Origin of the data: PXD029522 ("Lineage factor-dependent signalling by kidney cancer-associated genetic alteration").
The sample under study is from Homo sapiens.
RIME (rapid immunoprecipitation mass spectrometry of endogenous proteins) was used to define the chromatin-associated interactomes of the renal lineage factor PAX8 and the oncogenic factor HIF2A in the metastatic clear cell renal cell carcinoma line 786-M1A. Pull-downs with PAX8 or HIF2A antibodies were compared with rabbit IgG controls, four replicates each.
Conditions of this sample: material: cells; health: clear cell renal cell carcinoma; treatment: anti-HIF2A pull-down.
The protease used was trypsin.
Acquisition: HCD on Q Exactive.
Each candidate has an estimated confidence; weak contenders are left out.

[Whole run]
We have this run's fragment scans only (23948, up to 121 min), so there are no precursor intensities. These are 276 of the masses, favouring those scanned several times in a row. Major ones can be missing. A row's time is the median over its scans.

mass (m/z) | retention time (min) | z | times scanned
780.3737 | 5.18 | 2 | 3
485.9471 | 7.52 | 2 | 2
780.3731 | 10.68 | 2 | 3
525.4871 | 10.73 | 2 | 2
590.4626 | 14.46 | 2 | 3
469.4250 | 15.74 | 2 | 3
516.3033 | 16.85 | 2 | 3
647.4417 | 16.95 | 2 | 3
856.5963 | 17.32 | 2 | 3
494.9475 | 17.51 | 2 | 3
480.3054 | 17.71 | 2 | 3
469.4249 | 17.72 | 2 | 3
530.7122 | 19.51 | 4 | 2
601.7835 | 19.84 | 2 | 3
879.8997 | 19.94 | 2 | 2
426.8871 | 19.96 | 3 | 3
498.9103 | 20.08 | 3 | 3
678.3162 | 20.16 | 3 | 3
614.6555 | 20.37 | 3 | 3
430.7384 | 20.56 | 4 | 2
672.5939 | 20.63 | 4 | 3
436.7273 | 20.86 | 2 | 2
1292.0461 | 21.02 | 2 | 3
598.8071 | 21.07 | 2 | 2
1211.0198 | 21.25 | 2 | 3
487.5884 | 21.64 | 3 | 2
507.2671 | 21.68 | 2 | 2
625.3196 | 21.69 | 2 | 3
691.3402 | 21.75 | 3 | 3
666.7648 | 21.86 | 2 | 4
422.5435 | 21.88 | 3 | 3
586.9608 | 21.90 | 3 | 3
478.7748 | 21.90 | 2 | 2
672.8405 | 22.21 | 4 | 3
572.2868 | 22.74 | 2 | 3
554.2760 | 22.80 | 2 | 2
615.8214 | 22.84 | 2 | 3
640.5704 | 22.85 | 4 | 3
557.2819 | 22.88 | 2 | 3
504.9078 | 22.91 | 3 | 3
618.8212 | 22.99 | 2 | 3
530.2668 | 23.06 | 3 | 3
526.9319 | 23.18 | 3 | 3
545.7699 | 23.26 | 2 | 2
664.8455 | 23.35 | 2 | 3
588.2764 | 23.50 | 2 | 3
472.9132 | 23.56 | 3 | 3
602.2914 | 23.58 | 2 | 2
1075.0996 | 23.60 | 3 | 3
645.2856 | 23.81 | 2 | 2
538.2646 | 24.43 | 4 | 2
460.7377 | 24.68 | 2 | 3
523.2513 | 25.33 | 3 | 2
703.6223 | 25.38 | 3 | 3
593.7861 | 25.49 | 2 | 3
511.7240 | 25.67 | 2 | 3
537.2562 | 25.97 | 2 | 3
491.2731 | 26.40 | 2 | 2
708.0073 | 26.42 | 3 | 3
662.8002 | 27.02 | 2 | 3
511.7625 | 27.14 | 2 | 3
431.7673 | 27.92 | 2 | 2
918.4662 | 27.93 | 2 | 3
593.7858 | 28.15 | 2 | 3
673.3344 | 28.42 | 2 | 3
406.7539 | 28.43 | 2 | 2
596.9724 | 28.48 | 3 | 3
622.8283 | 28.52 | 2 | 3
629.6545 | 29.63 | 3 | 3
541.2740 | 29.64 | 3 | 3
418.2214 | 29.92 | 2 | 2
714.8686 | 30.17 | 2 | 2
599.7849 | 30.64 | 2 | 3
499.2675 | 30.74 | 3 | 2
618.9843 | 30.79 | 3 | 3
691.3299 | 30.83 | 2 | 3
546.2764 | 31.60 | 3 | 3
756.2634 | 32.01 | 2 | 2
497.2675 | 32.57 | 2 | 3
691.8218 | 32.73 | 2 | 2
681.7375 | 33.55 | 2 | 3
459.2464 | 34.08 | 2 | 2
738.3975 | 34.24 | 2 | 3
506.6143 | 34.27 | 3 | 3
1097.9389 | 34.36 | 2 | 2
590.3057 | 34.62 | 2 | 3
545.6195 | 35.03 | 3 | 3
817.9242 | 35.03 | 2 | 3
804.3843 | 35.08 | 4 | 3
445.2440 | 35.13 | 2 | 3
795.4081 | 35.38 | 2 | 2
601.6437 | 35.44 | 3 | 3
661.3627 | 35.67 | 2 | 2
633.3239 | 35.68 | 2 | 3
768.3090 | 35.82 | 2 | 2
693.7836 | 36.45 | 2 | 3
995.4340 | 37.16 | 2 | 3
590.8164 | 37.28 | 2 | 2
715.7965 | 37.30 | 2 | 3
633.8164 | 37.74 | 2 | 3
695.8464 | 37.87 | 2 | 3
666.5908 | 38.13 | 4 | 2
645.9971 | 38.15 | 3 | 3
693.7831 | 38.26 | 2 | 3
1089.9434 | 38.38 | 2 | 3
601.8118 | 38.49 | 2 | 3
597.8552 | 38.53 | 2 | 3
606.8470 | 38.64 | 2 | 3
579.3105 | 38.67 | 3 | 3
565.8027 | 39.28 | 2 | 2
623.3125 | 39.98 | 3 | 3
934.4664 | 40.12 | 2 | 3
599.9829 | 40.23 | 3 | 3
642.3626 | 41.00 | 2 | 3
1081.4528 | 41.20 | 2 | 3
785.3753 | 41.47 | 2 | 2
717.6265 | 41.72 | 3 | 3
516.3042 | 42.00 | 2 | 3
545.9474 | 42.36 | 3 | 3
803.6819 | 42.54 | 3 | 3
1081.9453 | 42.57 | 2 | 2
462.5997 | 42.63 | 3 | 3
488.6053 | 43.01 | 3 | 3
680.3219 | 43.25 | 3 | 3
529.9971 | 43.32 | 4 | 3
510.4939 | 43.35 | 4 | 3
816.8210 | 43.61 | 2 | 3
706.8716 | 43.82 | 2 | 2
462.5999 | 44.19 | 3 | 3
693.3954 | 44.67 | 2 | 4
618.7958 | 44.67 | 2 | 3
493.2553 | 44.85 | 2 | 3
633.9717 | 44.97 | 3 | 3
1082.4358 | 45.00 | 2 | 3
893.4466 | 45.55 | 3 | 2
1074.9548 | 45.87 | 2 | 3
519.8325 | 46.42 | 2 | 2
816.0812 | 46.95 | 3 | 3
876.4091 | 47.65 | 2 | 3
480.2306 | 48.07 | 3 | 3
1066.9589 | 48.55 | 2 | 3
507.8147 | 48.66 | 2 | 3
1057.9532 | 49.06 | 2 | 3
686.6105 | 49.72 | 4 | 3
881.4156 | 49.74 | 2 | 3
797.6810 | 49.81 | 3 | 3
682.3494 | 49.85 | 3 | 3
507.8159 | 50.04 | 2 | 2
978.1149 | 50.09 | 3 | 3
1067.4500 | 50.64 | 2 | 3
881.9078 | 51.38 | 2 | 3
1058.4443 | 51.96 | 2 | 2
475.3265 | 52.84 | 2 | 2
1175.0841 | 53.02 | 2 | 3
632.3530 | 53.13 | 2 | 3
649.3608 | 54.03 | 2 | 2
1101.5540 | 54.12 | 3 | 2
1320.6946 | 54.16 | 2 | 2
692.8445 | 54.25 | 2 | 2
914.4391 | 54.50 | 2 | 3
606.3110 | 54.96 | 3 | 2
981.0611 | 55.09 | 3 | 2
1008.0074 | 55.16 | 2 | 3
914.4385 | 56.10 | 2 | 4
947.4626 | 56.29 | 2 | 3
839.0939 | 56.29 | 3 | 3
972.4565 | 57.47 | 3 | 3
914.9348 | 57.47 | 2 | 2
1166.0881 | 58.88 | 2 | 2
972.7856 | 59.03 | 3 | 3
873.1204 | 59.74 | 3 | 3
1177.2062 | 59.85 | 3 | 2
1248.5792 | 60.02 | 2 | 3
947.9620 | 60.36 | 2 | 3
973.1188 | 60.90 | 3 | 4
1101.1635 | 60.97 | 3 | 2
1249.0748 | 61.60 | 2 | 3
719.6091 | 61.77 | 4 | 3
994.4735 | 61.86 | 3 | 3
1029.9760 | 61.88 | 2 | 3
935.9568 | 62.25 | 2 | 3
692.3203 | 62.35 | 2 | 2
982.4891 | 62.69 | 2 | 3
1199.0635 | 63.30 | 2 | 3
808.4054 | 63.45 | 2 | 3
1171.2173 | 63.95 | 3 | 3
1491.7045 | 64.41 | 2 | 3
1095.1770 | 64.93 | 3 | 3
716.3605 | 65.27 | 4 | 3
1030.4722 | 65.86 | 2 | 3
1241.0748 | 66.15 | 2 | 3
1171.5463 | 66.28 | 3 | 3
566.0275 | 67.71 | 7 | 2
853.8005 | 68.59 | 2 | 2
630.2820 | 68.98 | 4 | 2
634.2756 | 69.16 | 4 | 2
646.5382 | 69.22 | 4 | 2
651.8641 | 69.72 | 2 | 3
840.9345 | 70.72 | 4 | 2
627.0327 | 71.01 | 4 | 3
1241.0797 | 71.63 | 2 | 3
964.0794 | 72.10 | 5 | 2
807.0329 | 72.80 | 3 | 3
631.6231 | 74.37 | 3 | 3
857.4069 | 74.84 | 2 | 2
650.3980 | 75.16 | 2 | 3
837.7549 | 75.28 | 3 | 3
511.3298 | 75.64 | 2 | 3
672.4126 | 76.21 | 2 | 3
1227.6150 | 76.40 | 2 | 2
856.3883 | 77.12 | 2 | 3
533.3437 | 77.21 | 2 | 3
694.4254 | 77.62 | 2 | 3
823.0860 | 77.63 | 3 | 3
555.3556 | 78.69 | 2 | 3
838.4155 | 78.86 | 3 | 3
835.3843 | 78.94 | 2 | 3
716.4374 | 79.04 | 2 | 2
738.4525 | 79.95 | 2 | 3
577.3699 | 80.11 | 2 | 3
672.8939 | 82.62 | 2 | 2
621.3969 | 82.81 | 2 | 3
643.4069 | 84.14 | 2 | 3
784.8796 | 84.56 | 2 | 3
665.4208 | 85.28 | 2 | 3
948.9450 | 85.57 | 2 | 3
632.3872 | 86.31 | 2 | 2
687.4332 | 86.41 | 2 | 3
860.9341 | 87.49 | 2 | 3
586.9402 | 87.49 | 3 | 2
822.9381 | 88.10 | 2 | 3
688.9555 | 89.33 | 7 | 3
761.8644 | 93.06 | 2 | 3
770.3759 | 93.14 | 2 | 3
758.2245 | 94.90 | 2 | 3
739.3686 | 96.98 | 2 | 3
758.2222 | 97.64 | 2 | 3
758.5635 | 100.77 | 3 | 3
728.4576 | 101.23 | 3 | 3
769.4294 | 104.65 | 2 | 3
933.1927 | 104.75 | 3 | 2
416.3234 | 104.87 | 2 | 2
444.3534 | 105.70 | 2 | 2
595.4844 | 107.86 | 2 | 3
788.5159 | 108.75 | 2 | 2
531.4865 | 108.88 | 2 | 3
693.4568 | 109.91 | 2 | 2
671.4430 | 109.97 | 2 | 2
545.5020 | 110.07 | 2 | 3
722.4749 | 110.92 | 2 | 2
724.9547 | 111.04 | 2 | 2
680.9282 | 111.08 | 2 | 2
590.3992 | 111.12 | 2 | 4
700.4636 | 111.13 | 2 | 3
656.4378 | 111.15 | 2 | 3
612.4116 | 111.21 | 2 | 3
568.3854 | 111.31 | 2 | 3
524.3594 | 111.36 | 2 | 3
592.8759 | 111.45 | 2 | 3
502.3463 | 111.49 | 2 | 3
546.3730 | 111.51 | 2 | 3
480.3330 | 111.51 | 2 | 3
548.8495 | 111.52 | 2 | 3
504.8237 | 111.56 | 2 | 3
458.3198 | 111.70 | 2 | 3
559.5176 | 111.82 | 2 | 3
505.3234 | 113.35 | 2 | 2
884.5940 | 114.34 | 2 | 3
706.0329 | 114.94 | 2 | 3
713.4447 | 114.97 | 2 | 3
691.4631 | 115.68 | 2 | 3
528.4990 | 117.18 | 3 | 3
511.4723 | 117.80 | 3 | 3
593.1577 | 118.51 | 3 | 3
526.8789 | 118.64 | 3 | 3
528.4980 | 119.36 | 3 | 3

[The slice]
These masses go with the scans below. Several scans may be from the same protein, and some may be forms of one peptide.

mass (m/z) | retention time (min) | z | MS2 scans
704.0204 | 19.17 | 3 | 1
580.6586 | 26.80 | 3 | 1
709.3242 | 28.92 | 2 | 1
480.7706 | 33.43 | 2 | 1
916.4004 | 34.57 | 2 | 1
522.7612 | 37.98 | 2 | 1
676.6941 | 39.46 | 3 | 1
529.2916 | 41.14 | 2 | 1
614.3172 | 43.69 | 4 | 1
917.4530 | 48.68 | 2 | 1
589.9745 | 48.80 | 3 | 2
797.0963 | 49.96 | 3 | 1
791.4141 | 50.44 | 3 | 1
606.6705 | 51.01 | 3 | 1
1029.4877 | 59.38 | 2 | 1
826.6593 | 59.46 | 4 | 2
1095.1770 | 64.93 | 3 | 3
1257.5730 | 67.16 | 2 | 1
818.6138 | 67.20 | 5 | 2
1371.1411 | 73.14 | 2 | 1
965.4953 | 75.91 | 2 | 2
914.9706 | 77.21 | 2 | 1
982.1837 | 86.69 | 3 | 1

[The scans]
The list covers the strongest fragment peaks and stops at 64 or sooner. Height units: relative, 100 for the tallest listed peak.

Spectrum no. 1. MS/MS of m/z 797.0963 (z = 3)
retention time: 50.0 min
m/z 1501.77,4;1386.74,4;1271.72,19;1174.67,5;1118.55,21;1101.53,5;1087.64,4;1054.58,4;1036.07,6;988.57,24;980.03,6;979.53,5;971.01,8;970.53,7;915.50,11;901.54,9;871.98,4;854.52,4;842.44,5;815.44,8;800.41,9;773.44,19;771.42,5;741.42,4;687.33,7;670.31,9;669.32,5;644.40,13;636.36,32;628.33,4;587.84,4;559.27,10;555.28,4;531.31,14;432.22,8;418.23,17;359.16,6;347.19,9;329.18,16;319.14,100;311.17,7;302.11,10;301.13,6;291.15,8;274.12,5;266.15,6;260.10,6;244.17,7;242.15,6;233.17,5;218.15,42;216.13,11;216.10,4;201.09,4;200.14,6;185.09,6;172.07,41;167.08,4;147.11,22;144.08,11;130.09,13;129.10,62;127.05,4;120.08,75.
Labelled peaks: 120.08 is Imm-F, 129.10 is y(1)-18, 130.09 is y(1)-17, 144.08 is a(2), 147.11 is y(1), 167.08 is PS-18 internal, 172.07 is b(2), 185.09 is PS internal, 200.14 is y(2)-18, 201.09 is AE internal, 216.10 is QS internal, 216.13 is SK internal, 218.15 is y(2), 242.15 is IQ internal, 291.15 is a(3), 301.13 is b(3)-18, 302.11 is b(3)-17, 319.14 is b(3), 329.18 is y(3)-18, 347.19 is y(3), 359.16 is KDD internal, 418.23 is y(4), 432.22 is b(4), 531.31 is y(5), 587.84 is y(11)^2, 628.33 is PSVSKE internal, 636.36 is y(12)^2, 644.40 is y(6), 773.44 is y(7), 815.44 is y(15)^2, 871.98 is y(16)^2, 901.54 is y(8), 915.50 is y(17)^2, 970.53 is y(18)-18^2, 971.01 is y(18)-17^2, 979.53 is y(18)^2, 980.03 is y(18)^2 isotope, 988.57 is y(9), 1036.07 is y(19)^2, 1087.64 is y(10), 1101.53 is b(10)-17, 1118.55 is b(10), 1174.67 is y(11), 1271.72 is y(12), 1386.74 is y(13), 1501.77 is y(14)
Sequence: NGFIQSLKDDPSVSKEILAEAK - 99%
Source protein: Immunoglobulin G-binding protein A (spa, P38507, Staphylococcus aureus), a common contaminant

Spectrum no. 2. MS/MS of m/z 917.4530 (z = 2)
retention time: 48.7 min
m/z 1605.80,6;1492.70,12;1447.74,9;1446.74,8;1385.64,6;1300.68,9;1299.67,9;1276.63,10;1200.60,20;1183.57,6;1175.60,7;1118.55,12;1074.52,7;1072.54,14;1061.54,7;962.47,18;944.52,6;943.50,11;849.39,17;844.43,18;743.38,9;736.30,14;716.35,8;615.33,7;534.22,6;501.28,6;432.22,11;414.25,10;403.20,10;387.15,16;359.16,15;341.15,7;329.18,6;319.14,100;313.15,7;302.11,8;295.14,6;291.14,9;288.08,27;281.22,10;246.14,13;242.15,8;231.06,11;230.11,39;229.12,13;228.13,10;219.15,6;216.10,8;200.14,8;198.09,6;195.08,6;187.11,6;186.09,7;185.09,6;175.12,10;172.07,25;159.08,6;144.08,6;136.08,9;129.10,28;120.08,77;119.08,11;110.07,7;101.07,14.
Labelled peaks: 101.07 is Imm-Q, 120.08 is Imm-F, 144.08 is a(2), 172.07 is b(2), 228.13 is y(2)-18, 229.12 is y(2)-17, 246.14 is y(2), 291.14 is a(3), 295.14 is PSQ-18 internal, 302.11 is b(3)-17, 313.15 is PSQ internal, 319.14 is b(3), 329.18 is IQS internal, 359.16 is KDD internal, 432.22 is b(4), 716.35 is y(7), 743.38 is b(7)-17, 1118.55 is b(10), 1385.64 is y(13)-17
Sequence: NGFIQSLKDDPSQSANL - 90%
Source protein: Immunoglobulin G-binding protein A (spa, P38507, Staphylococcus aureus), a common contaminant
Apparently also in the isolation window: DDGVFVQEVTQNSPAAR [z=2] - 175.12 is y(1), 231.06 is b(2), 288.08 is b(3), 387.15 is b(4), 414.25 is y(4), 534.22 is b(5), 844.43 is y(8), 943.50 is y(9), 1072.54 is y(10), 1200.60 is y(11), 1299.67 is y(12), 1446.74 is y(13)

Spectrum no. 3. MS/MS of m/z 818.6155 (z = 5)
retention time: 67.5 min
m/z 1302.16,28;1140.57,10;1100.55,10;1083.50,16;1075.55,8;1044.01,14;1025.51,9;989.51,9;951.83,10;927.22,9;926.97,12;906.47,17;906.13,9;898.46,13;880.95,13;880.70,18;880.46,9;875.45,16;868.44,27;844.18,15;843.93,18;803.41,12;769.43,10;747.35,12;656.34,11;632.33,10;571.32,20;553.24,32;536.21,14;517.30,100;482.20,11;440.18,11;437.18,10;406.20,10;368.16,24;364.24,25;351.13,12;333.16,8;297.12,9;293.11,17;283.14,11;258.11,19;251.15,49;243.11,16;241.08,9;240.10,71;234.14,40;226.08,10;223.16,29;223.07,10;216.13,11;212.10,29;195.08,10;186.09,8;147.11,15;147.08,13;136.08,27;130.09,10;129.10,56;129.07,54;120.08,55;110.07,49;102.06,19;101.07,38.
Labelled peaks: 101.07 is Imm-Q, 102.06 is a(1), 110.07 is Imm-H, 120.08 is Imm-F, 129.10 is y(1)-18, 130.09 is y(1)-17, 136.08 is Imm-Y, 147.11 is y(1), 186.09 is NA internal, 212.10 is PN internal, 216.13 is y(2)-18, 223.16 is LH-28 internal, 234.14 is y(2), 240.10 is b(2)-18, 241.08 is b(2)-17, 243.11 is QN internal, 251.15 is LH internal, 258.11 is b(2), 293.11 is YE internal, 333.16 is NAF internal, 364.24 is ILH internal, 368.16 is b(3)-18, 406.20 is YEI internal, 440.18 is FYE internal, 482.20 is b(4)-18, 517.30 is y(5), 553.24 is b(5)-18, 632.33 is y(6), 747.35 is y(7), 868.44 is y(23)^3, 875.45 is y(8), 906.13 is y(24)^3, 906.47 is y(24)^3 isotope, 989.51 is y(26)^3, 1075.55 is y(10), 1302.16 is y(23)^2
Sequence: EQQNAFYEILHLPNLTEEQRN[+0.9840]GFIQSLKDDPSVSK - 45% / EQQNAFYEILHLPNLTEEQRNGFIQSLKDDPSVSK selected as M+1 - 20% / EQQNAFYEILHLPN[+0.9840]LTEEQRNGFIQSLKDDPSVSK - 10% / other - 25%
Source protein: Immunoglobulin G-binding protein A (spa, P38507, Staphylococcus aureus), a common contaminant, if the peptide is right

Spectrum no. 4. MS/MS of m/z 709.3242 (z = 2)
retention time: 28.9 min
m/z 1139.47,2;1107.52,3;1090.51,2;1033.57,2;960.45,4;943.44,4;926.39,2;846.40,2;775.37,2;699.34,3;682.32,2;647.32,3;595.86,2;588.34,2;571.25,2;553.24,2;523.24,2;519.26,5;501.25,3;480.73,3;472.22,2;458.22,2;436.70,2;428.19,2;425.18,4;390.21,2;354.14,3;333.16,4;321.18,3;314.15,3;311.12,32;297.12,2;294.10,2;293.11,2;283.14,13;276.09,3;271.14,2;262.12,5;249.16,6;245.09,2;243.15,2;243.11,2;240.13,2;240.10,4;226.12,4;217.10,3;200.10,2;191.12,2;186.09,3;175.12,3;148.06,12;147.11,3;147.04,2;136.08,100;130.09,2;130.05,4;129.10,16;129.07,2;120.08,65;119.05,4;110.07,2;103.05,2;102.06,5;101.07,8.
Labelled peaks: 101.07 is Imm-Q, 102.06 is Imm-E, 120.08 is Imm-F, 130.05 is y(1)-18, 136.08 is Imm-Y, 148.06 is y(1), 186.09 is NA internal, 243.11 is QN internal, 243.15 is NK internal, 245.09 is b(2)-17, 262.12 is b(2), 293.11 is y(2)-18, 311.12 is y(2), 314.15 is QNA internal, 333.16 is NAF internal, 390.21 is b(3), 436.70 is b(7)-17^2, 472.22 is b(8)-17^2, 480.73 is b(8)^2, 519.26 is b(4), 647.32 is b(5), 775.37 is b(6), 943.44 is b(8)-17, 960.45 is b(8), 1107.52 is b(9)
Sequence: FNKEQQNAFYE - 99%
Source protein: Immunoglobulin G-binding protein A (spa, P38507, Staphylococcus aureus), a common contaminant

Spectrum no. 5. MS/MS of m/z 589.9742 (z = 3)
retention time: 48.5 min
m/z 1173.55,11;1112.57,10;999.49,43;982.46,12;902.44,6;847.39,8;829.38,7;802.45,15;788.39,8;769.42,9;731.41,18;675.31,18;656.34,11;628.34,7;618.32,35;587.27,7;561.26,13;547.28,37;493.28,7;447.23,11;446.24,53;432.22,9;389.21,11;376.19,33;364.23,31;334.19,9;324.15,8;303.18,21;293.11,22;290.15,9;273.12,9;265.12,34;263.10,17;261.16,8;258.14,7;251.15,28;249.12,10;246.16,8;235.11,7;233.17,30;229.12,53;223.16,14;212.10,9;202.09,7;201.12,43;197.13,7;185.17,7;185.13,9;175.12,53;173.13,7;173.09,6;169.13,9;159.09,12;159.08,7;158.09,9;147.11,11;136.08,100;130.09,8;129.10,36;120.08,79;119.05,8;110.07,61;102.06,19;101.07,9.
Labelled peaks: 101.07 is Imm-Q, 102.06 is Imm-E, 110.07 is Imm-H, 136.08 is Imm-Y, 158.09 is y(1)-17, 175.12 is y(1), 265.12 is a(2), 293.11 is b(2), 303.18 is y(2), 364.23 is ILH internal, 432.22 is y(3), 493.28 is EILH internal, 561.26 is y(4), 628.34 is a(5), 656.34 is b(5), 675.31 is y(5), 769.42 is b(6), 788.39 is y(6), 902.44 is y(7), 982.46 is y(8)-17, 999.49 is y(8), 1112.57 is y(9)
Sequence: YEILHLPNLNEEQR - 99%
Source protein: Immunoglobulin G-binding protein A (spa, P38507, Staphylococcus aureus), a common contaminant

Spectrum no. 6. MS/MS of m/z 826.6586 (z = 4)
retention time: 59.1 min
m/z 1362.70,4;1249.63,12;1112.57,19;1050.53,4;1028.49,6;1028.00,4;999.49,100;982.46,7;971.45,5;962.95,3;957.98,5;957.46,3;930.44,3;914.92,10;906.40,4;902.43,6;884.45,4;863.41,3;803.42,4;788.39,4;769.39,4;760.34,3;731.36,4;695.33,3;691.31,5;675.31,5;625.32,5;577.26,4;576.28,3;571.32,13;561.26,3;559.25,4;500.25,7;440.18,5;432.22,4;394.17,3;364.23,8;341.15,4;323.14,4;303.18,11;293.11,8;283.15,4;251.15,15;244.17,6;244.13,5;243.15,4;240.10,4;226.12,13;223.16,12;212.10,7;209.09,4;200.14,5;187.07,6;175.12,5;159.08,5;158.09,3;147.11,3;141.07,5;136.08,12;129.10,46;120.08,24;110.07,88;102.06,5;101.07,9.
Relative to scan 5, the neutral mass is about 1535.70 Da heavier. The peaks in common include that scan's y(2), y(3), y(4), y(5), y(6), y(7), y(8) and y(9).
Labelled peaks: 101.07 is Imm-Q, 102.06 is Imm-E, 110.07 is Imm-H, 120.08 is Imm-F, 136.08 is Imm-Y, 158.09 is y(1)-17, 159.08 is a(2), 175.12 is y(1), 187.07 is b(2), 212.10 is PN internal, 223.16 is LH-28 internal, 243.15 is NK internal, 244.13 is N[+0.9840]K internal, 251.15 is LH internal, 293.11 is YE internal, 303.18 is y(2), 364.23 is ILH internal, 432.22 is y(3), 440.18 is FYE internal, 500.25 is y(8)^2, 559.25 is b(5)-18, 561.26 is y(4), 577.26 is b(5), 625.32 is y(10)^2, 675.31 is y(5), 691.31 is b(6), 695.33 is b(12)^2, 731.36 is b(18)^3, 760.34 is b(13)-17^2, 788.39 is y(6), 884.45 is y(14)^2, 902.43 is y(7), 906.40 is b(15)-17^2, 914.92 is b(15)^2, 930.44 is b(8)-18, 957.98 is y(15)^2, 962.95 is b(16)-17^2, 971.45 is b(16)^2, 982.46 is y(8)-17, 999.49 is y(8), 1028.00 is b(17)^2, 1050.53 is y(17)^2, 1112.57 is y(9), 1249.63 is y(10), 1362.70 is y(11)
Sequence: ADN[+0.9840]KFNKEQQNAFYEILHLPNLNEEQR - 65% / ADNKFN[+0.9840]KEQQNAFYEILHLPNLNEEQR - 30%
Same sequence; the site is what is uncertain.
Source protein: Immunoglobulin G-binding protein A (spa, P38507, Staphylococcus aureus), a common contaminant

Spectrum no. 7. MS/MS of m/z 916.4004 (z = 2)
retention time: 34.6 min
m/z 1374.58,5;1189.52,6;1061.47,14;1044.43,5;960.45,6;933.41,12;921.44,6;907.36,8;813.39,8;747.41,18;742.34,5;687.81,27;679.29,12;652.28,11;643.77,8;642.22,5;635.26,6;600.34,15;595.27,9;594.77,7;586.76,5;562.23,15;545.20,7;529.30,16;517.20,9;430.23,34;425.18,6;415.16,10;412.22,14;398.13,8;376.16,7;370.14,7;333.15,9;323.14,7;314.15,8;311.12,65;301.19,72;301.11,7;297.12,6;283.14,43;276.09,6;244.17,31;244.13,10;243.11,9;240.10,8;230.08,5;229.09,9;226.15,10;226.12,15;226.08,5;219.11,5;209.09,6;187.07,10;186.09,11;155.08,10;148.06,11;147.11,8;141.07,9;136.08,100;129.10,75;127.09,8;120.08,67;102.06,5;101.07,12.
Against scan 4, this peptide measures about 414.15 Da heavier. The peaks in common include scan 4's y(1) and y(2). Shifted by that mass, divided by the ion's charge: that scan's b(4) to 933.41 (b(8) here), b(5) to 1061.47 (b(9) here), b(6) to 1189.52 (b(10) here), b(8) to 1374.58 (b(12) here), b(8)^2 to 687.81 (b(12)^2 here).
Labelled peaks: 101.07 is Imm-Q, 102.06 is Imm-E, 120.08 is Imm-F, 136.08 is Imm-Y, 148.06 is y(1), 186.09 is NA internal, 187.07 is b(2), 219.11 is AF internal, 229.09 is NN internal, 230.08 is DN internal, 243.11 is QN internal, 301.11 is b(3), 311.12 is y(2), 314.15 is QNA internal, 333.15 is NAF internal, 376.16 is NNF internal, 398.13 is b(4)-17, 415.16 is b(4), 545.20 is b(5)-17, 562.23 is b(5), 586.76 is b(10)-17^2, 595.27 is b(10)^2, 643.77 is b(11)-17^2, 652.28 is b(11)^2, 679.29 is b(12)-17^2, 687.81 is b(12)^2, 933.41 is b(8), 1044.43 is b(9)-17, 1061.47 is b(9), 1189.52 is b(10), 1374.58 is b(12)
Sequence: ADNNFNKEQQNAFYE - 99%
Source protein: Immunoglobulin G-binding protein A (spa, P38507, Staphylococcus aureus), a common contaminant

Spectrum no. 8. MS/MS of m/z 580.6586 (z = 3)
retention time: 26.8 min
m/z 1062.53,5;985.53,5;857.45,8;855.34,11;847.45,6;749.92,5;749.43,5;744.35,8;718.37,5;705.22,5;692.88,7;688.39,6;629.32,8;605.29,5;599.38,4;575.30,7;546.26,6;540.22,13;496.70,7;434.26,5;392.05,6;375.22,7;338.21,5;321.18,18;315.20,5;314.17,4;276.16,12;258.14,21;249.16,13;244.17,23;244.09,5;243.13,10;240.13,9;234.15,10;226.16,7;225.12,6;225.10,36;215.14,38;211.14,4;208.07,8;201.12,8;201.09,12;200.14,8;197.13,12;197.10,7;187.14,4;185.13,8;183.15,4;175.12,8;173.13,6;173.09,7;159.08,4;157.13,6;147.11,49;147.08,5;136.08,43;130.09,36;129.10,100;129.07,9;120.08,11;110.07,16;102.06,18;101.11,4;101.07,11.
Labelled peaks: 101.07 is Imm-Q, 101.11 is Imm-K, 102.06 is a(1), 129.10 is y(1)-18, 130.09 is y(1)-17, 147.11 is y(1), 215.14 is a(2), 225.12 is b(2)-18, 226.16 is y(2)-18, 243.13 is b(2), 244.17 is y(2), 314.17 is LAE internal, 315.20 is y(3), 338.21 is b(3)-18, 629.32 is y(6), 692.88 is y(13)^2, 744.35 is y(7), 749.43 is y(14)^2, 985.53 is y(9)
Sequence: EILAEAKKLN[+0.9840]DAQAPK - 95%
Source protein: Immunoglobulin G-binding protein A (spa, P38507, Staphylococcus aureus), a common contaminant

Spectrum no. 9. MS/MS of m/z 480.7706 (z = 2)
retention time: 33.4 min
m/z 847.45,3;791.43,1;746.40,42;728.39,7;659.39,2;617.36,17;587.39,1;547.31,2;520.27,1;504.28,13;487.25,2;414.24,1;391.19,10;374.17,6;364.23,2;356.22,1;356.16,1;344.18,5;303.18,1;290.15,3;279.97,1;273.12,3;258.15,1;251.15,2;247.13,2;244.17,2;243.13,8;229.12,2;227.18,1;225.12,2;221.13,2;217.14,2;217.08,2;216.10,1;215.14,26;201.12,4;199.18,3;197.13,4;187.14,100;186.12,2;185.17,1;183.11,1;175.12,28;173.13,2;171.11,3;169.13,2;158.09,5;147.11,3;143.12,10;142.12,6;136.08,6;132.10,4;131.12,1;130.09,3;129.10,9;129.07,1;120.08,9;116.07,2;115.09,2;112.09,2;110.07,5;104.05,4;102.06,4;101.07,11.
Labelled peaks: 102.06 is Imm-E, 112.09 is Imm-R-17, 158.09 is y(1)-17, 175.12 is y(1), 187.14 is a(2), 197.13 is b(2)-18, 199.18 is II-28 internal, 215.14 is b(2), 217.08 is TD internal, 225.12 is IE-18 internal, 227.18 is II internal, 243.13 is IE internal, 273.12 is y(2)-17, 290.15 is y(2), 344.18 is b(3), 356.22 is IEI internal, 374.17 is y(3)-17, 391.19 is y(3), 487.25 is y(4)-17, 504.28 is y(4), 617.36 is y(5), 728.39 is y(6)-18, 746.40 is y(6)
Sequence: TIEIITDR - 99%
Source protein: Heterogeneous nuclear ribonucleoproteins A2/B1 (HNRNPA2B1, P22626)

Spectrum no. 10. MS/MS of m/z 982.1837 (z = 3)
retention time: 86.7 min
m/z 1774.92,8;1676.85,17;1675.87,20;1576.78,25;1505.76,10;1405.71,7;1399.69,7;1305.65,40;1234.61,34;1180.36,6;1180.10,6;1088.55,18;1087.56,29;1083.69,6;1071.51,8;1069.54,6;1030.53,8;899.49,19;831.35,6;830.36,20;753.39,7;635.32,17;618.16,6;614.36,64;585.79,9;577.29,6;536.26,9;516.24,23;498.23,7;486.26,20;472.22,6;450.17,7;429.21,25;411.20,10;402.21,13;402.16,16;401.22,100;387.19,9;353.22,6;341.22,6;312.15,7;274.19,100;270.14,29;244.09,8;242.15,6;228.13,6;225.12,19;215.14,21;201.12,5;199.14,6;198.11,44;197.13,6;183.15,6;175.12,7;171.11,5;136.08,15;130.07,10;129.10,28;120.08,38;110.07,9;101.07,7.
Labelled peaks: 101.07 is Imm-Q, 120.08 is Imm-F, 171.11 is VA internal, 175.12 is y(1), 199.14 is VV internal, 201.12 is TV internal, 215.14 is a(1), 228.13 is QV internal, 242.15 is IQ internal, 244.09 is NE internal, 274.19 is y(2), 312.15 is PDV internal, 341.22 is IQV internal, 401.22 is a(2), 402.16 is SANE internal, 411.20 is b(2)-18, 429.21 is b(2), 472.22 is b(7)^2, 486.26 is y(4), 498.23 is b(3)-18, 516.24 is b(3), 536.26 is b(8)^2, 577.29 is b(9)-17^2, 585.79 is b(9)^2, 614.36 is y(5), 635.32 is b(10)^2, 753.39 is y(14)^2, 830.36 is b(6), 899.49 is y(8), 1030.53 is y(9), 1069.54 is y(10)-18, 1071.51 is b(8), 1087.56 is y(10), 1234.61 is y(11), 1305.65 is y(12), 1505.76 is y(14), 1576.78 is y(15), 1675.87 is y(16), 1774.92 is y(17)
Sequence: K[+114.0317]WSANEIQVVVATVAFGMGIDKPDVR - 90%
Source protein: ATP-dependent DNA helicase Q1 (RECQL, P46063)

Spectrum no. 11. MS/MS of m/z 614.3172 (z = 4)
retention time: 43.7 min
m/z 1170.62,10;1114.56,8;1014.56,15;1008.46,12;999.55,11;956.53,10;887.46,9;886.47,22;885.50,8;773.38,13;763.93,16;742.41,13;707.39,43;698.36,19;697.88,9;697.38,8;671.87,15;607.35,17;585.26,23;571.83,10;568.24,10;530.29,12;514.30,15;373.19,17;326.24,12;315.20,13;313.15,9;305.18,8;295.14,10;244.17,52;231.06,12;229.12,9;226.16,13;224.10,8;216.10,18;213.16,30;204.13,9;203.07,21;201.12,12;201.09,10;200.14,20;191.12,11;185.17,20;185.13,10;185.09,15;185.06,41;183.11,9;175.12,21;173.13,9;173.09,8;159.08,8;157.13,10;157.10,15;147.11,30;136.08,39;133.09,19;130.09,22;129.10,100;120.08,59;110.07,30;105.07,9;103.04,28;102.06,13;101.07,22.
Labelled peaks: 101.07 is Imm-Q, 102.06 is Imm-E, 129.10 is y(1)-18, 130.09 is y(1)-17, 147.11 is y(1), 203.07 is a(2), 226.16 is y(2)-18, 231.06 is b(2), 244.17 is y(2), 295.14 is PSQ-18 internal, 313.15 is PSQ internal, 315.20 is y(3), 530.29 is y(5), 571.83 is y(10)^2, 585.26 is PSQSAN internal, 607.35 is y(11)^2, 671.87 is y(12)^2, 707.39 is y(13)^2, 763.93 is y(14)^2, 773.38 is y(7), 886.47 is y(8), 956.53 is y(18)^2, 1014.56 is y(9)
Sequence: DDPSQSANLLAEAKKLNESQAPK - 99%
Source protein: Immunoglobulin G-binding protein A (spa, P38507, Staphylococcus aureus), a common contaminant

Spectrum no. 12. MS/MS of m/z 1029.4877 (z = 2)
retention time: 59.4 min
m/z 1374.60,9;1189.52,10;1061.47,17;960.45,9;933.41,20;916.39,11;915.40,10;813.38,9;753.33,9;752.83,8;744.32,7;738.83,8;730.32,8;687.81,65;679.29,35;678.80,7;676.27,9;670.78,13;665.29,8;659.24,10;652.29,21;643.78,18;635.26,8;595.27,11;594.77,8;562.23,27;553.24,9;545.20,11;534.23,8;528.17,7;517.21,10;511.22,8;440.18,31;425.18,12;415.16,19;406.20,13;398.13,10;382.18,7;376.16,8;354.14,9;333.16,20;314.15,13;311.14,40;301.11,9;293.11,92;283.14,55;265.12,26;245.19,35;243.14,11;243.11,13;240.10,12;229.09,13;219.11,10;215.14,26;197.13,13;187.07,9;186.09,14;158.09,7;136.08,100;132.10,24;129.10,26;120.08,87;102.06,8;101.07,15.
Compared with scan 7, this peptide measures about 226.17 Da heavier. Shared peaks include that scan's b(5), b(8), b(9), b(10), b(10)^2, b(11)^2, b(12) and b(12)^2.
Labelled peaks: 101.07 is Imm-Q, 102.06 is Imm-E, 120.08 is Imm-F, 132.10 is y(1), 136.08 is Imm-Y, 158.09 is NA-28 internal, 186.09 is NA internal, 187.07 is b(2), 215.14 is EI-28 internal, 219.11 is AF internal, 229.09 is NN internal, 243.11 is QN internal, 243.14 is EI internal, 245.19 is y(2), 265.12 is YE-28 internal, 283.14 is FY-28 internal, 293.11 is YE internal, 301.11 is b(3), 311.14 is FY internal, 314.15 is QNA internal, 333.16 is NAF internal, 376.16 is NNF internal, 382.18 is AFY internal, 398.13 is b(4)-17, 406.20 is YEI internal, 415.16 is b(4), 440.18 is FYE internal, 511.22 is AFYE internal, 534.23 is a(5), 545.20 is b(5)-17, 562.23 is b(5), 595.27 is b(10)^2, 643.78 is b(11)-17^2, 652.29 is b(11)^2, 659.24 is b(6)-17, 676.27 is b(6), 678.80 is b(12)-18^2, 679.29 is b(12)-17^2, 687.81 is b(12)^2, 752.83 is b(13)-17^2, 753.33 is b(13)-17^2 isotope, 915.40 is b(8)-18, 916.39 is b(8)-17, 933.41 is b(8), 1061.47 is b(9), 1189.52 is b(10), 1374.60 is b(12)
Sequence: ADNNFNKEQQNAFYEIL - 99%
Source protein: Immunoglobulin G-binding protein A (spa, P38507, Staphylococcus aureus), a common contaminant

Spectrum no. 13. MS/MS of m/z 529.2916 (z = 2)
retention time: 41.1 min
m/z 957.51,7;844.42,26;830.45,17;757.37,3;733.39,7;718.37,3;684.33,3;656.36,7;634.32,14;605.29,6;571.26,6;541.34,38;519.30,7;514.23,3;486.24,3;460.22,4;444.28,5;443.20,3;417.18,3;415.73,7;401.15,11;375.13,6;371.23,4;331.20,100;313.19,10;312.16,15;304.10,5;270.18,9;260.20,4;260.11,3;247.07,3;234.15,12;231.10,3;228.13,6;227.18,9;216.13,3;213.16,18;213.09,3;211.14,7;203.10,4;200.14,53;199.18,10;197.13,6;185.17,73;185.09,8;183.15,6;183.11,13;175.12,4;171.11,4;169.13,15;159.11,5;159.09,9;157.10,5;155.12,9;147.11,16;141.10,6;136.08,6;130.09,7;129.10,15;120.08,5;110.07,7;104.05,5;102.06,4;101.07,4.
Labelled peaks: 101.07 is Imm-Q, 104.05 is Imm-M, 129.10 is y(1)-18, 130.09 is y(1)-17, 147.11 is y(1), 200.14 is a(2), 228.13 is b(2), 260.20 is y(2), 312.16 is PVD internal, 371.23 is y(3)-17, 375.13 is DMQ internal, 415.73 is y(7)^2, 443.20 is PVDM internal, 519.30 is y(4), 571.26 is PVDMQ internal, 634.32 is y(5), 733.39 is y(6), 830.45 is y(7)
Sequence: NLPVDMQLK - 98%
Source protein: Protein Spindly (SPDL1, Q96EA4)

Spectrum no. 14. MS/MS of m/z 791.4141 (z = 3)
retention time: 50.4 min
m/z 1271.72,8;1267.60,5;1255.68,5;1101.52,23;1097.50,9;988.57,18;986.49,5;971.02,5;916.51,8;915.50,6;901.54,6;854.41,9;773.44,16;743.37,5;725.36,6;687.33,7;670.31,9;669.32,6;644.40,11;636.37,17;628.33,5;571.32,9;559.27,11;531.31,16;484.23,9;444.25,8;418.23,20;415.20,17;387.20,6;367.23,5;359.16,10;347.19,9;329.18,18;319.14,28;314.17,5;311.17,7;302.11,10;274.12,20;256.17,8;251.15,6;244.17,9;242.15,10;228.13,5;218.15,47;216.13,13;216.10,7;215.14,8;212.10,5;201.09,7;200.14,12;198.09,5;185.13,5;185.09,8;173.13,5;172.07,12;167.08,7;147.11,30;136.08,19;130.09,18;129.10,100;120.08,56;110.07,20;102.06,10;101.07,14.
Against scan 1, the neutral mass is about 17.05 Da lighter. The peaks in common include that scan's y(5), y(6), y(7), y(8), y(9), y(12), y(12)^2 and y(17)^2. Moved by the same mass, divided by the ion's charge: that scan's b(10) to 1101.52, y(18)^2 to 971.02.
Labelled peaks: 102.06 is Imm-E, 120.08 is Imm-F, 129.10 is y(1)-18, 130.09 is y(1)-17, 147.11 is y(1), 167.08 is PS-18 internal, 172.07 is b(2), 185.09 is PS internal, 185.13 is LA internal, 200.14 is y(2)-18, 201.09 is AE internal, 216.13 is SK internal, 218.15 is y(2), 302.11 is b(3)-17, 314.17 is LAE internal, 319.14 is b(3), 329.18 is y(3)-18, 347.19 is y(3), 359.16 is KDD internal, 415.20 is b(4)-17, 418.23 is y(4), 444.25 is SLKD internal, 531.31 is y(5), 628.33 is PSVSKE internal, 636.37 is y(12)^2, 644.40 is y(6), 725.36 is b(7)-18, 743.37 is b(7), 773.44 is y(7), 901.54 is y(8), 915.50 is y(17)^2, 971.02 is y(18)^2, 986.49 is b(9), 988.57 is y(9), 1101.52 is b(10), 1267.60 is b(12)-18, 1271.72 is y(12)
Sequence: NGFIQ[-17.0265]SLKDDPSVSKEILAEAK - 75% / other - 25%
Source protein: Immunoglobulin G-binding protein A (spa, P38507, Staphylococcus aureus), a common contaminant, if the peptide is right

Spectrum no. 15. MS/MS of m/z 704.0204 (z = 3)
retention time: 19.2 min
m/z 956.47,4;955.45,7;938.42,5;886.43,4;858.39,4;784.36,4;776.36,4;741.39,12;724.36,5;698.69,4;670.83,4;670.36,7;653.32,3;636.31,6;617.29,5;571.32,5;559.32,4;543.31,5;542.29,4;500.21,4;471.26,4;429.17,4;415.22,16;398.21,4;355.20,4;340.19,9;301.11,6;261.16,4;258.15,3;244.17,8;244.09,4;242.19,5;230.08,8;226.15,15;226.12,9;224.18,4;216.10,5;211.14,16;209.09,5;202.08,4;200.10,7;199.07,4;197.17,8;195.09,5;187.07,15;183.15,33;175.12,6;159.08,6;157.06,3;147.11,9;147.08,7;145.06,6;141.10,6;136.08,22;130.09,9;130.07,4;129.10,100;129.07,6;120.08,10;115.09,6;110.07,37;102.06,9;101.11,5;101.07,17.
Labelled peaks: no ion series assigned
Sequence: no reliable match

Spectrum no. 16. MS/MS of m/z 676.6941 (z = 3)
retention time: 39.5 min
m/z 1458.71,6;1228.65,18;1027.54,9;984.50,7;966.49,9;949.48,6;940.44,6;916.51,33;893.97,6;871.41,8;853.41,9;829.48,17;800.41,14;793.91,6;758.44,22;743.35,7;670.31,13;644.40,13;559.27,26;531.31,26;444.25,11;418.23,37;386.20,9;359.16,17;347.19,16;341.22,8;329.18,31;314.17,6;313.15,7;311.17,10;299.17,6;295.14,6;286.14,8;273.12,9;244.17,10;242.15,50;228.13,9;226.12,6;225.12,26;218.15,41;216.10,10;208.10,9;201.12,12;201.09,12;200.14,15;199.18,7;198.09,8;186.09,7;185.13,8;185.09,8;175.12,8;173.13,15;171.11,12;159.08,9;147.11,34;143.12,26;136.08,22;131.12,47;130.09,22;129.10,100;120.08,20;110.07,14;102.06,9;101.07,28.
Labelled peaks: 101.07 is Imm-Q, 102.06 is Imm-E, 129.10 is y(1)-18, 130.09 is y(1)-17, 147.11 is y(1), 159.08 is SA internal, 185.09 is PS internal, 185.13 is LA internal, 186.09 is AN internal, 198.09 is QS-18 internal, 200.14 is y(2)-18, 201.09 is AE internal, 201.12 is y(2)-17, 216.10 is QS internal, 218.15 is y(2), 225.12 is b(2)-17, 228.13 is NL internal, 242.15 is b(2), 273.12 is SAN internal, 295.14 is PSQ-18 internal, 299.17 is ANL internal, 311.17 is b(3)-18, 313.15 is PSQ internal, 314.17 is LAE internal, 329.18 is b(3), 341.22 is NLL internal, 347.19 is y(3), 359.16 is KDD internal, 386.20 is SANL internal, 418.23 is y(4), 444.25 is SLKD internal, 531.31 is y(5), 644.40 is y(6), 758.44 is y(7), 793.91 is y(15)^2, 800.41 is b(7), 829.48 is y(8), 893.97 is y(17)^2, 916.51 is y(9), 949.48 is y(18)-17^2, 966.49 is b(9)-18, 984.50 is b(9), 1027.54 is y(10)-17, 1228.65 is y(12), 1458.71 is y(14)
Sequence: IQSLKDDPSQSANLLAEAK - 99%
Source protein: Immunoglobulin G-binding protein A (spa, P38507, Staphylococcus aureus), a common contaminant

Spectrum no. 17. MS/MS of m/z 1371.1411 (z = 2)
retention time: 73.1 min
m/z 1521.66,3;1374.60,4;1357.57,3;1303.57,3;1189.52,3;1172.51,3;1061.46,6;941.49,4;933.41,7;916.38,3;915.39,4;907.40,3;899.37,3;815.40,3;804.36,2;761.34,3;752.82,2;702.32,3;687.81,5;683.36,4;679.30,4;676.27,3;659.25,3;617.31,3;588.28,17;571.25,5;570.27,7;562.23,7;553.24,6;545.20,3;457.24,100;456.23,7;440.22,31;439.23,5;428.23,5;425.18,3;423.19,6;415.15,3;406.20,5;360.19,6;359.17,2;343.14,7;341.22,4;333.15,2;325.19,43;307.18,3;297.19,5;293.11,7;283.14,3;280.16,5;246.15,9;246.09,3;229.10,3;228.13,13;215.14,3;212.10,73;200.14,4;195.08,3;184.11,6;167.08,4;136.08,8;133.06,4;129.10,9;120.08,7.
Relative to scan 12, this peptide measures about 683.31 Da heavier. Recurring here: scan 12's b(4), b(5), b(6), b(8), b(9), b(10), b(12) and b(12)^2. Shifted by that mass: scan 12's y(1) to 815.40 (y(7) here).
Labelled peaks: 120.08 is Imm-F, 133.06 is y(1), 136.08 is Imm-Y, 184.11 is PN-28 internal, 212.10 is PN internal, 228.13 is y(2)-18, 246.09 is NM internal, 246.15 is y(2), 293.11 is YE internal, 325.19 is PNL internal, 333.15 is NAF internal, 341.22 is ILN internal, 343.14 is NMP internal, 359.17 is LNM internal, 360.19 is y(3), 406.20 is YEI internal, 415.15 is b(4), 439.23 is y(4)-18, 440.22 is y(4)-17, 456.23 is LNMP internal, 457.24 is y(4), 545.20 is b(5)-17, 562.23 is b(5), 571.25 is y(5)-17, 588.28 is y(5), 659.25 is b(6)-17, 676.27 is b(6), 679.30 is b(12)-17^2, 687.81 is b(12)^2, 702.32 is y(6), 752.82 is b(13)-17^2, 761.34 is b(13)^2, 804.36 is b(7), 815.40 is y(7), 907.40 is b(15)^2, 915.39 is b(8)-18, 916.38 is b(8)-17, 933.41 is b(8), 1061.46 is b(9), 1172.51 is b(10)-17, 1189.52 is b(10), 1303.57 is b(11), 1357.57 is b(12)-17, 1374.60 is b(12), 1521.66 is b(13)
Sequence: ADNNFNKEQQNAFYEILNMPNLN - 99%
Source protein: Immunoglobulin G-binding protein A (spa, P38507, Staphylococcus aureus), a common contaminant

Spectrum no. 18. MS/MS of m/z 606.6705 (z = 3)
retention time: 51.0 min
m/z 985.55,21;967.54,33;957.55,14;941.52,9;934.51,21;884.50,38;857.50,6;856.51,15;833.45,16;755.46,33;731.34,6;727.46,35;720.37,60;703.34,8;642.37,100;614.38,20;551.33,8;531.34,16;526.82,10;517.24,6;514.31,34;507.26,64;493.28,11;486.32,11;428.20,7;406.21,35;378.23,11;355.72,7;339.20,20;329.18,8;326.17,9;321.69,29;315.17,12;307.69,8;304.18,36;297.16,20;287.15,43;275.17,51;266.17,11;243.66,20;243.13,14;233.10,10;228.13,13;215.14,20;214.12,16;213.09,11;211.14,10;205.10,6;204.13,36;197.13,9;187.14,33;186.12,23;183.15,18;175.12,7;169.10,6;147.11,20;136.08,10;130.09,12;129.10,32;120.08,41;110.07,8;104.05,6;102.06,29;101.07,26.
Labelled peaks: 101.07 is Imm-Q, 102.06 is Imm-E, 104.05 is Imm-M, 120.08 is Imm-F, 129.10 is y(1)-18, 130.09 is y(1)-17, 147.11 is y(1), 183.15 is PL-28 internal, 186.12 is y(2)-18, 187.14 is TI-28 internal, 197.13 is TI-18 internal, 204.13 is y(2), 205.10 is TM-28 internal, 211.14 is PL internal, 214.12 is NV internal, 215.14 is TI internal, 228.13 is IN internal, 233.10 is TM internal, 243.13 is LE internal, 275.17 is y(3), 287.15 is b(2)-17, 297.16 is NVT-18 internal, 304.18 is b(2), 315.17 is NVT internal, 321.69 is b(5)^2, 329.18 is TIN internal, 339.20 is PLQ internal, 378.23 is b(6)^2, 406.21 is y(4), 486.32 is a(4), 493.28 is b(8)^2, 507.26 is y(5), 514.31 is b(4), 614.38 is a(5), 642.37 is b(5), 703.34 is y(7)-17, 720.37 is y(7), 727.46 is a(6), 755.46 is b(6), 833.45 is y(8), 856.51 is a(7), 884.50 is b(7), 934.51 is y(9), 957.55 is a(8), 967.54 is b(8)-18, 985.55 is b(8)
Sequence: FRPLQLETINVTMAGK - 99%
Source protein: ATP-dependent DNA helicase Q1 (RECQL, P46063)

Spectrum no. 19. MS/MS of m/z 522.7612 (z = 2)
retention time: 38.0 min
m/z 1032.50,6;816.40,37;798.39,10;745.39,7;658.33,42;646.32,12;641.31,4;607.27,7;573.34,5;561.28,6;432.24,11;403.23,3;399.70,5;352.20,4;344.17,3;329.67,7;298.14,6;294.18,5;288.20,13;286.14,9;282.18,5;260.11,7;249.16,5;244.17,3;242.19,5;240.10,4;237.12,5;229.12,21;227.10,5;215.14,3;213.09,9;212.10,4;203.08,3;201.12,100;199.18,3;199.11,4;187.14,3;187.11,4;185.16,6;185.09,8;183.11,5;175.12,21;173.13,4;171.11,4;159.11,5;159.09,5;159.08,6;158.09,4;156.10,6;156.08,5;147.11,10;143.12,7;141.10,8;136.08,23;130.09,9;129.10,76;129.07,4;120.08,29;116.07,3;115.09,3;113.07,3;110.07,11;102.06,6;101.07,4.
Labelled peaks: 102.06 is Imm-E, 143.12 is IG-28 internal, 158.09 is y(1)-17, 159.08 is GT internal, 159.09 is Imm-W, 171.11 is IG internal, 175.12 is y(1), 199.11 is TP internal, 201.12 is a(2), 227.10 is PE internal, 229.12 is b(2), 286.14 is b(3), 298.14 is PEA internal, 329.67 is y(5)^2, 344.17 is y(2)-17, 399.70 is y(7)-18^2, 432.24 is y(3), 561.28 is y(4), 641.31 is y(5)-17, 658.33 is y(5), 798.39 is y(7)-18, 816.40 is y(7)
Sequence: DIGTPEAWR - 99%
Source protein: AT-rich interactive domain-containing protein 1A (ARID1A, O14497)

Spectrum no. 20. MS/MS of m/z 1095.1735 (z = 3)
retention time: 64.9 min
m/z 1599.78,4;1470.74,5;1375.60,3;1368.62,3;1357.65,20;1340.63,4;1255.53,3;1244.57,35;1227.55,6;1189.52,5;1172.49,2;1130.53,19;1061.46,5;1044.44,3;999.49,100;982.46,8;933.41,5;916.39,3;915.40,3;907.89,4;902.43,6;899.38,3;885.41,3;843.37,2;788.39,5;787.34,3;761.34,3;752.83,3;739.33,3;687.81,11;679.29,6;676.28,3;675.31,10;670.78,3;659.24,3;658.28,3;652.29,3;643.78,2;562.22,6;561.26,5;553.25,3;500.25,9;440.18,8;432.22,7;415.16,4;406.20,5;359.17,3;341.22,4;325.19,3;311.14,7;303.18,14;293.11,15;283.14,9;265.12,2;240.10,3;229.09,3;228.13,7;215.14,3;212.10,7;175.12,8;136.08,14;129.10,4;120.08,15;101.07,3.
Compared with scan 17, this peptide measures about 542.23 Da heavier. The peaks in common include scan 17's b(4), b(5), b(8), b(9), b(10), b(12)^2 and b(13)^2. Moved by the same mass: scan 17's y(1) to 675.31 (y(5) here), y(2) to 788.39 (y(6) here), y(3) to 902.43 (y(7) here), y(4) to 999.49 (y(8) here), y(5) to 1130.53 (y(9) here).
Labelled peaks: 101.07 is Imm-Q, 120.08 is Imm-F, 136.08 is Imm-Y, 175.12 is y(1), 212.10 is PN internal, 228.13 is LN internal, 229.09 is NN internal, 265.12 is YE-28 internal, 283.14 is FY-28 internal, 293.11 is YE internal, 303.18 is y(2), 311.14 is FY internal, 325.19 is PNL internal, 341.22 is ILN internal, 359.17 is LNM internal, 406.20 is YEI internal, 415.16 is b(4), 432.22 is y(3), 440.18 is FYE internal, 500.25 is y(8)^2, 561.26 is y(4), 562.22 is b(5), 643.78 is b(11)-17^2, 652.29 is b(11)^2, 658.28 is y(5)-17, 659.24 is b(6)-17, 675.31 is y(5), 679.29 is b(12)-17^2, 687.81 is b(12)^2, 752.83 is b(13)-17^2, 761.34 is b(13)^2, 787.34 is b(7)-17, 788.39 is y(6), 885.41 is y(7)-17, 902.43 is y(7), 915.40 is b(8)-18, 916.39 is b(8)-17, 933.41 is b(8), 982.46 is y(8)-17, 999.49 is y(8), 1044.44 is b(9)-17, 1061.46 is b(9), 1130.53 is y(9), 1172.49 is b(10)-17, 1189.52 is b(10), 1227.55 is y(10)-17, 1244.57 is y(10), 1340.63 is y(11)-17, 1357.65 is y(11), 1470.74 is y(12), 1599.78 is y(13)
Sequence: ADNNFNKEQQNAFYEILNMPNLNEEQR - 99%
Source protein: Immunoglobulin G-binding protein A (spa, P38507, Staphylococcus aureus), a common contaminant

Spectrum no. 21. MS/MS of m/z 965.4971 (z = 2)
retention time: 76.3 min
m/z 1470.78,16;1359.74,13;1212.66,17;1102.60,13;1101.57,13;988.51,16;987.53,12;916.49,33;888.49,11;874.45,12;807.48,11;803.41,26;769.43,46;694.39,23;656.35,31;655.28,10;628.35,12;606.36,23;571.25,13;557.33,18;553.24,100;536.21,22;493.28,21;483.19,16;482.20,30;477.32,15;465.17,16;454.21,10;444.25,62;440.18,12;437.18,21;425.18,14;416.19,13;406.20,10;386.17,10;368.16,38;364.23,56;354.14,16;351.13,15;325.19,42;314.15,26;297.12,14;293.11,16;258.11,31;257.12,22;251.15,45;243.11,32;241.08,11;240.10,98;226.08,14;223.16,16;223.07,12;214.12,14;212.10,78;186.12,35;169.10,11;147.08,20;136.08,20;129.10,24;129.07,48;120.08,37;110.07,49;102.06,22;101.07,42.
Labelled peaks: 101.07 is Imm-Q, 102.06 is a(1), 110.07 is Imm-H, 120.08 is Imm-F, 136.08 is Imm-Y, 240.10 is b(2)-18, 241.08 is b(2)-17, 258.11 is b(2), 314.15 is QNA internal, 325.19 is LPN internal, 364.23 is ILH internal, 368.16 is b(3)-18, 386.17 is b(3), 406.20 is YEI internal, 440.18 is FYE internal, 444.25 is y(4), 477.32 is ILHL internal, 482.20 is b(4)-18, 483.19 is b(4)-17, 493.28 is EILH internal, 553.24 is b(5)-18, 557.33 is y(5), 571.25 is b(5), 694.39 is y(6), 807.48 is y(7), 1212.66 is y(10), 1359.74 is y(11)
Sequence: EQQNAFYEILHLPNLT - 99%
Source protein: Immunoglobulin G-binding protein A (spa, P38507, Staphylococcus aureus), a common contaminant

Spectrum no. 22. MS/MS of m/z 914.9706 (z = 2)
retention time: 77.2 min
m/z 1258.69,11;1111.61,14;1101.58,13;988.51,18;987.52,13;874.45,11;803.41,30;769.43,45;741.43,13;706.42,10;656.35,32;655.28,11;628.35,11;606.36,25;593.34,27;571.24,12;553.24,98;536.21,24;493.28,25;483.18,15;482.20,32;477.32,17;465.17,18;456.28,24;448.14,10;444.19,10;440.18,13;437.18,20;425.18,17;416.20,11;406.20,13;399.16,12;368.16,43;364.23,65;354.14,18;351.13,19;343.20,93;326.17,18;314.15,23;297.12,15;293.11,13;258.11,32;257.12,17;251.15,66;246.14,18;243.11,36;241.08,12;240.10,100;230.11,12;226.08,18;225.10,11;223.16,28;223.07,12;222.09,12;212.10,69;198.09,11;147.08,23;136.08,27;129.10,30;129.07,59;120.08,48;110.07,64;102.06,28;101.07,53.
Against scan 21, this peptide measures about 101.05 Da lighter. Shared peaks include scan 21's b(2) and b(5). Shifted by that mass: that scan's y(4) to 343.20 (y(3) here), y(5) to 456.28 (y(4) here), y(6) to 593.34 (y(5) here), y(7) to 706.42 (y(6) here), y(10) to 1111.61 (y(9) here).
Labelled peaks: 101.07 is Imm-Q, 102.06 is a(1), 110.07 is Imm-H, 120.08 is Imm-F, 136.08 is Imm-Y, 212.10 is PN internal, 223.16 is LH-28 internal, 230.11 is a(2), 240.10 is b(2)-18, 241.08 is b(2)-17, 243.11 is QN internal, 246.14 is y(2), 251.15 is LH internal, 257.12 is QQ internal, 258.11 is b(2), 293.11 is YE internal, 314.15 is QNA internal, 326.17 is y(3)-17, 343.20 is y(3), 364.23 is ILH internal, 368.16 is b(3)-18, 406.20 is YEI internal, 440.18 is FYE internal, 456.28 is y(4), 477.32 is ILHL internal, 482.20 is b(4)-18, 483.18 is b(4)-17, 493.28 is EILH internal, 553.24 is b(5)-18, 571.24 is b(5), 593.34 is y(5), 656.35 is y(11)-18^2, 706.42 is y(6), 1111.61 is y(9), 1258.69 is y(10)
Sequence: EQQNAFYEILHLPNL - 99%
Source protein: Immunoglobulin G-binding protein A (spa, P38507, Staphylococcus aureus), a common contaminant

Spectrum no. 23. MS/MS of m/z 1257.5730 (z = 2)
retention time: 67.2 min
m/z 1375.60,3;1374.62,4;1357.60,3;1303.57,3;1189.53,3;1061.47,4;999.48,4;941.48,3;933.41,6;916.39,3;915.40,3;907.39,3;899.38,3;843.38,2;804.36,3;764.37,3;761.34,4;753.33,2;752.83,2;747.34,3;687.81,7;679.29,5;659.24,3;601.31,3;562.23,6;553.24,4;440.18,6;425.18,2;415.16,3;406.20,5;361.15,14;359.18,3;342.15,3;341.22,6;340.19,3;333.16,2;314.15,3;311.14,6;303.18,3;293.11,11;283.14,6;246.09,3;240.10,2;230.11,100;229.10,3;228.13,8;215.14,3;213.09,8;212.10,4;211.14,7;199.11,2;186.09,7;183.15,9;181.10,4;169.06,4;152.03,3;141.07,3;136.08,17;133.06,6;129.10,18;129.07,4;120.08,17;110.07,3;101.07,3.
Relative to scan 17, the neutral mass is about 227.14 Da lighter. Shared peaks include scan 17's b(9), b(10), b(11), b(12), b(12)^2, b(13)^2, b(15)^2 and y(1). Shifted by that mass: scan 17's y(5) to 361.15 (y(3) here).
Labelled peaks: 101.07 is Imm-Q, 120.08 is Imm-F, 133.06 is y(1), 136.08 is Imm-Y, 169.06 is b(2)-18, 186.09 is NA internal, 212.10 is y(2)-18, 213.09 is y(2)-17, 228.13 is LN internal, 230.11 is y(2), 246.09 is NM internal, 283.14 is FY-28 internal, 293.11 is YE internal, 311.14 is FY internal, 314.15 is QNA internal, 333.16 is NAF internal, 341.22 is ILN internal, 359.18 is LNM internal, 361.15 is y(3), 406.20 is YEI internal, 415.16 is b(4), 440.18 is FYE internal, 562.23 is b(5), 659.24 is b(6)-17, 679.29 is b(12)-17^2, 687.81 is b(12)^2, 752.83 is b(13)-17^2, 753.33 is b(13)-17^2 isotope, 761.34 is b(13)^2, 804.36 is b(7), 907.39 is b(15)^2, 915.40 is b(8)-18, 933.41 is b(8), 1061.47 is b(9), 1189.53 is b(10), 1303.57 is b(11), 1374.62 is b(12)
Sequence: ADNNFNKEQQNAFYEILNMPN - 98%
Source protein: Immunoglobulin G-binding protein A (spa, P38507, Staphylococcus aureus), a common contaminant

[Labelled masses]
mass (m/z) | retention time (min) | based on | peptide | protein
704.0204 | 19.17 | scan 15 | unassigned | -
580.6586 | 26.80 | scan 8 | EILAEAKKLN[+0.9840]DAQAPK | spa of Staphylococcus aureus, a contaminant
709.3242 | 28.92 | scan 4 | FNKEQQNAFYE | spa of Staphylococcus aureus, a contaminant
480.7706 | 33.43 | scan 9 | TIEIITDR | HNRNPA2B1
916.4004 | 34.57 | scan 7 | ADNNFNKEQQNAFYE | spa of Staphylococcus aureus, a contaminant
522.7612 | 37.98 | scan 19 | DIGTPEAWR | ARID1A
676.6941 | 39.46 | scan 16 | IQSLKDDPSQSANLLAEAK | spa of Staphylococcus aureus, a contaminant
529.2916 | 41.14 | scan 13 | NLPVDMQLK | SPDL1
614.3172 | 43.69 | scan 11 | DDPSQSANLLAEAKKLNESQAPK | spa of Staphylococcus aureus, a contaminant
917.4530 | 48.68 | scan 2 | NGFIQSLKDDPSQSANL | spa of Staphylococcus aureus, a contaminant
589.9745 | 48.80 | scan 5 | YEILHLPNLNEEQR | spa of Staphylococcus aureus, a contaminant
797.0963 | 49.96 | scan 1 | NGFIQSLKDDPSVSKEILAEAK | spa of Staphylococcus aureus, a contaminant
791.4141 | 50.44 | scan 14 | NGFIQ[-17.0265]SLKDDPSVSKEILAEAK (uncertain) | spa of Staphylococcus aureus, a contaminant, if the peptide is right
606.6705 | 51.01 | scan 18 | FRPLQLETINVTMAGK | RECQL
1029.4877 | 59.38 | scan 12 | ADNNFNKEQQNAFYEIL | spa of Staphylococcus aureus, a contaminant
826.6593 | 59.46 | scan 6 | ADN[+0.9840]KFNKEQQNAFYEILHLPNLNEEQR (site uncertain) | spa of Staphylococcus aureus, a contaminant
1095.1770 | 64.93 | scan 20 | ADNNFNKEQQNAFYEILNMPNLNEEQR | spa of Staphylococcus aureus, a contaminant
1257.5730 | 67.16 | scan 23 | ADNNFNKEQQNAFYEILNMPN | spa of Staphylococcus aureus, a contaminant
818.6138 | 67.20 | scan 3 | EQQNAFYEILHLPNLTEEQRN[+0.9840]GFIQSLKDDPSVSK (only a guess) | spa of Staphylococcus aureus, a contaminant, if the peptide is right
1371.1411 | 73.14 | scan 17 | ADNNFNKEQQNAFYEILNMPNLN | spa of Staphylococcus aureus, a contaminant
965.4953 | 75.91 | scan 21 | EQQNAFYEILHLPNLT | spa of Staphylococcus aureus, a contaminant
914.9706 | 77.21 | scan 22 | EQQNAFYEILHLPNL | spa of Staphylococcus aureus, a contaminant
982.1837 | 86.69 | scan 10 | K[+114.0317]WSANEIQVVVATVAFGMGIDKPDVR | RECQL

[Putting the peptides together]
- Scans 1, 2, 4, 5, 6, 7, 8, 11, 12, 16, 17, 20, 21, 22 and 23: 15 peptides of Immunoglobulin G-binding protein A (spa, P38507, Staphylococcus aureus), a common contaminant. These scans cover residues 154-238, 277-292 and 297-327 of its 508 residues. Scans 3 and 14 may belong here too.
- Scans 10 and 18: 2 peptides of ATP-dependent DNA helicase Q1 (RECQL, P46063). These scans cover residues 92-107 and 359-384 of its 649 residues.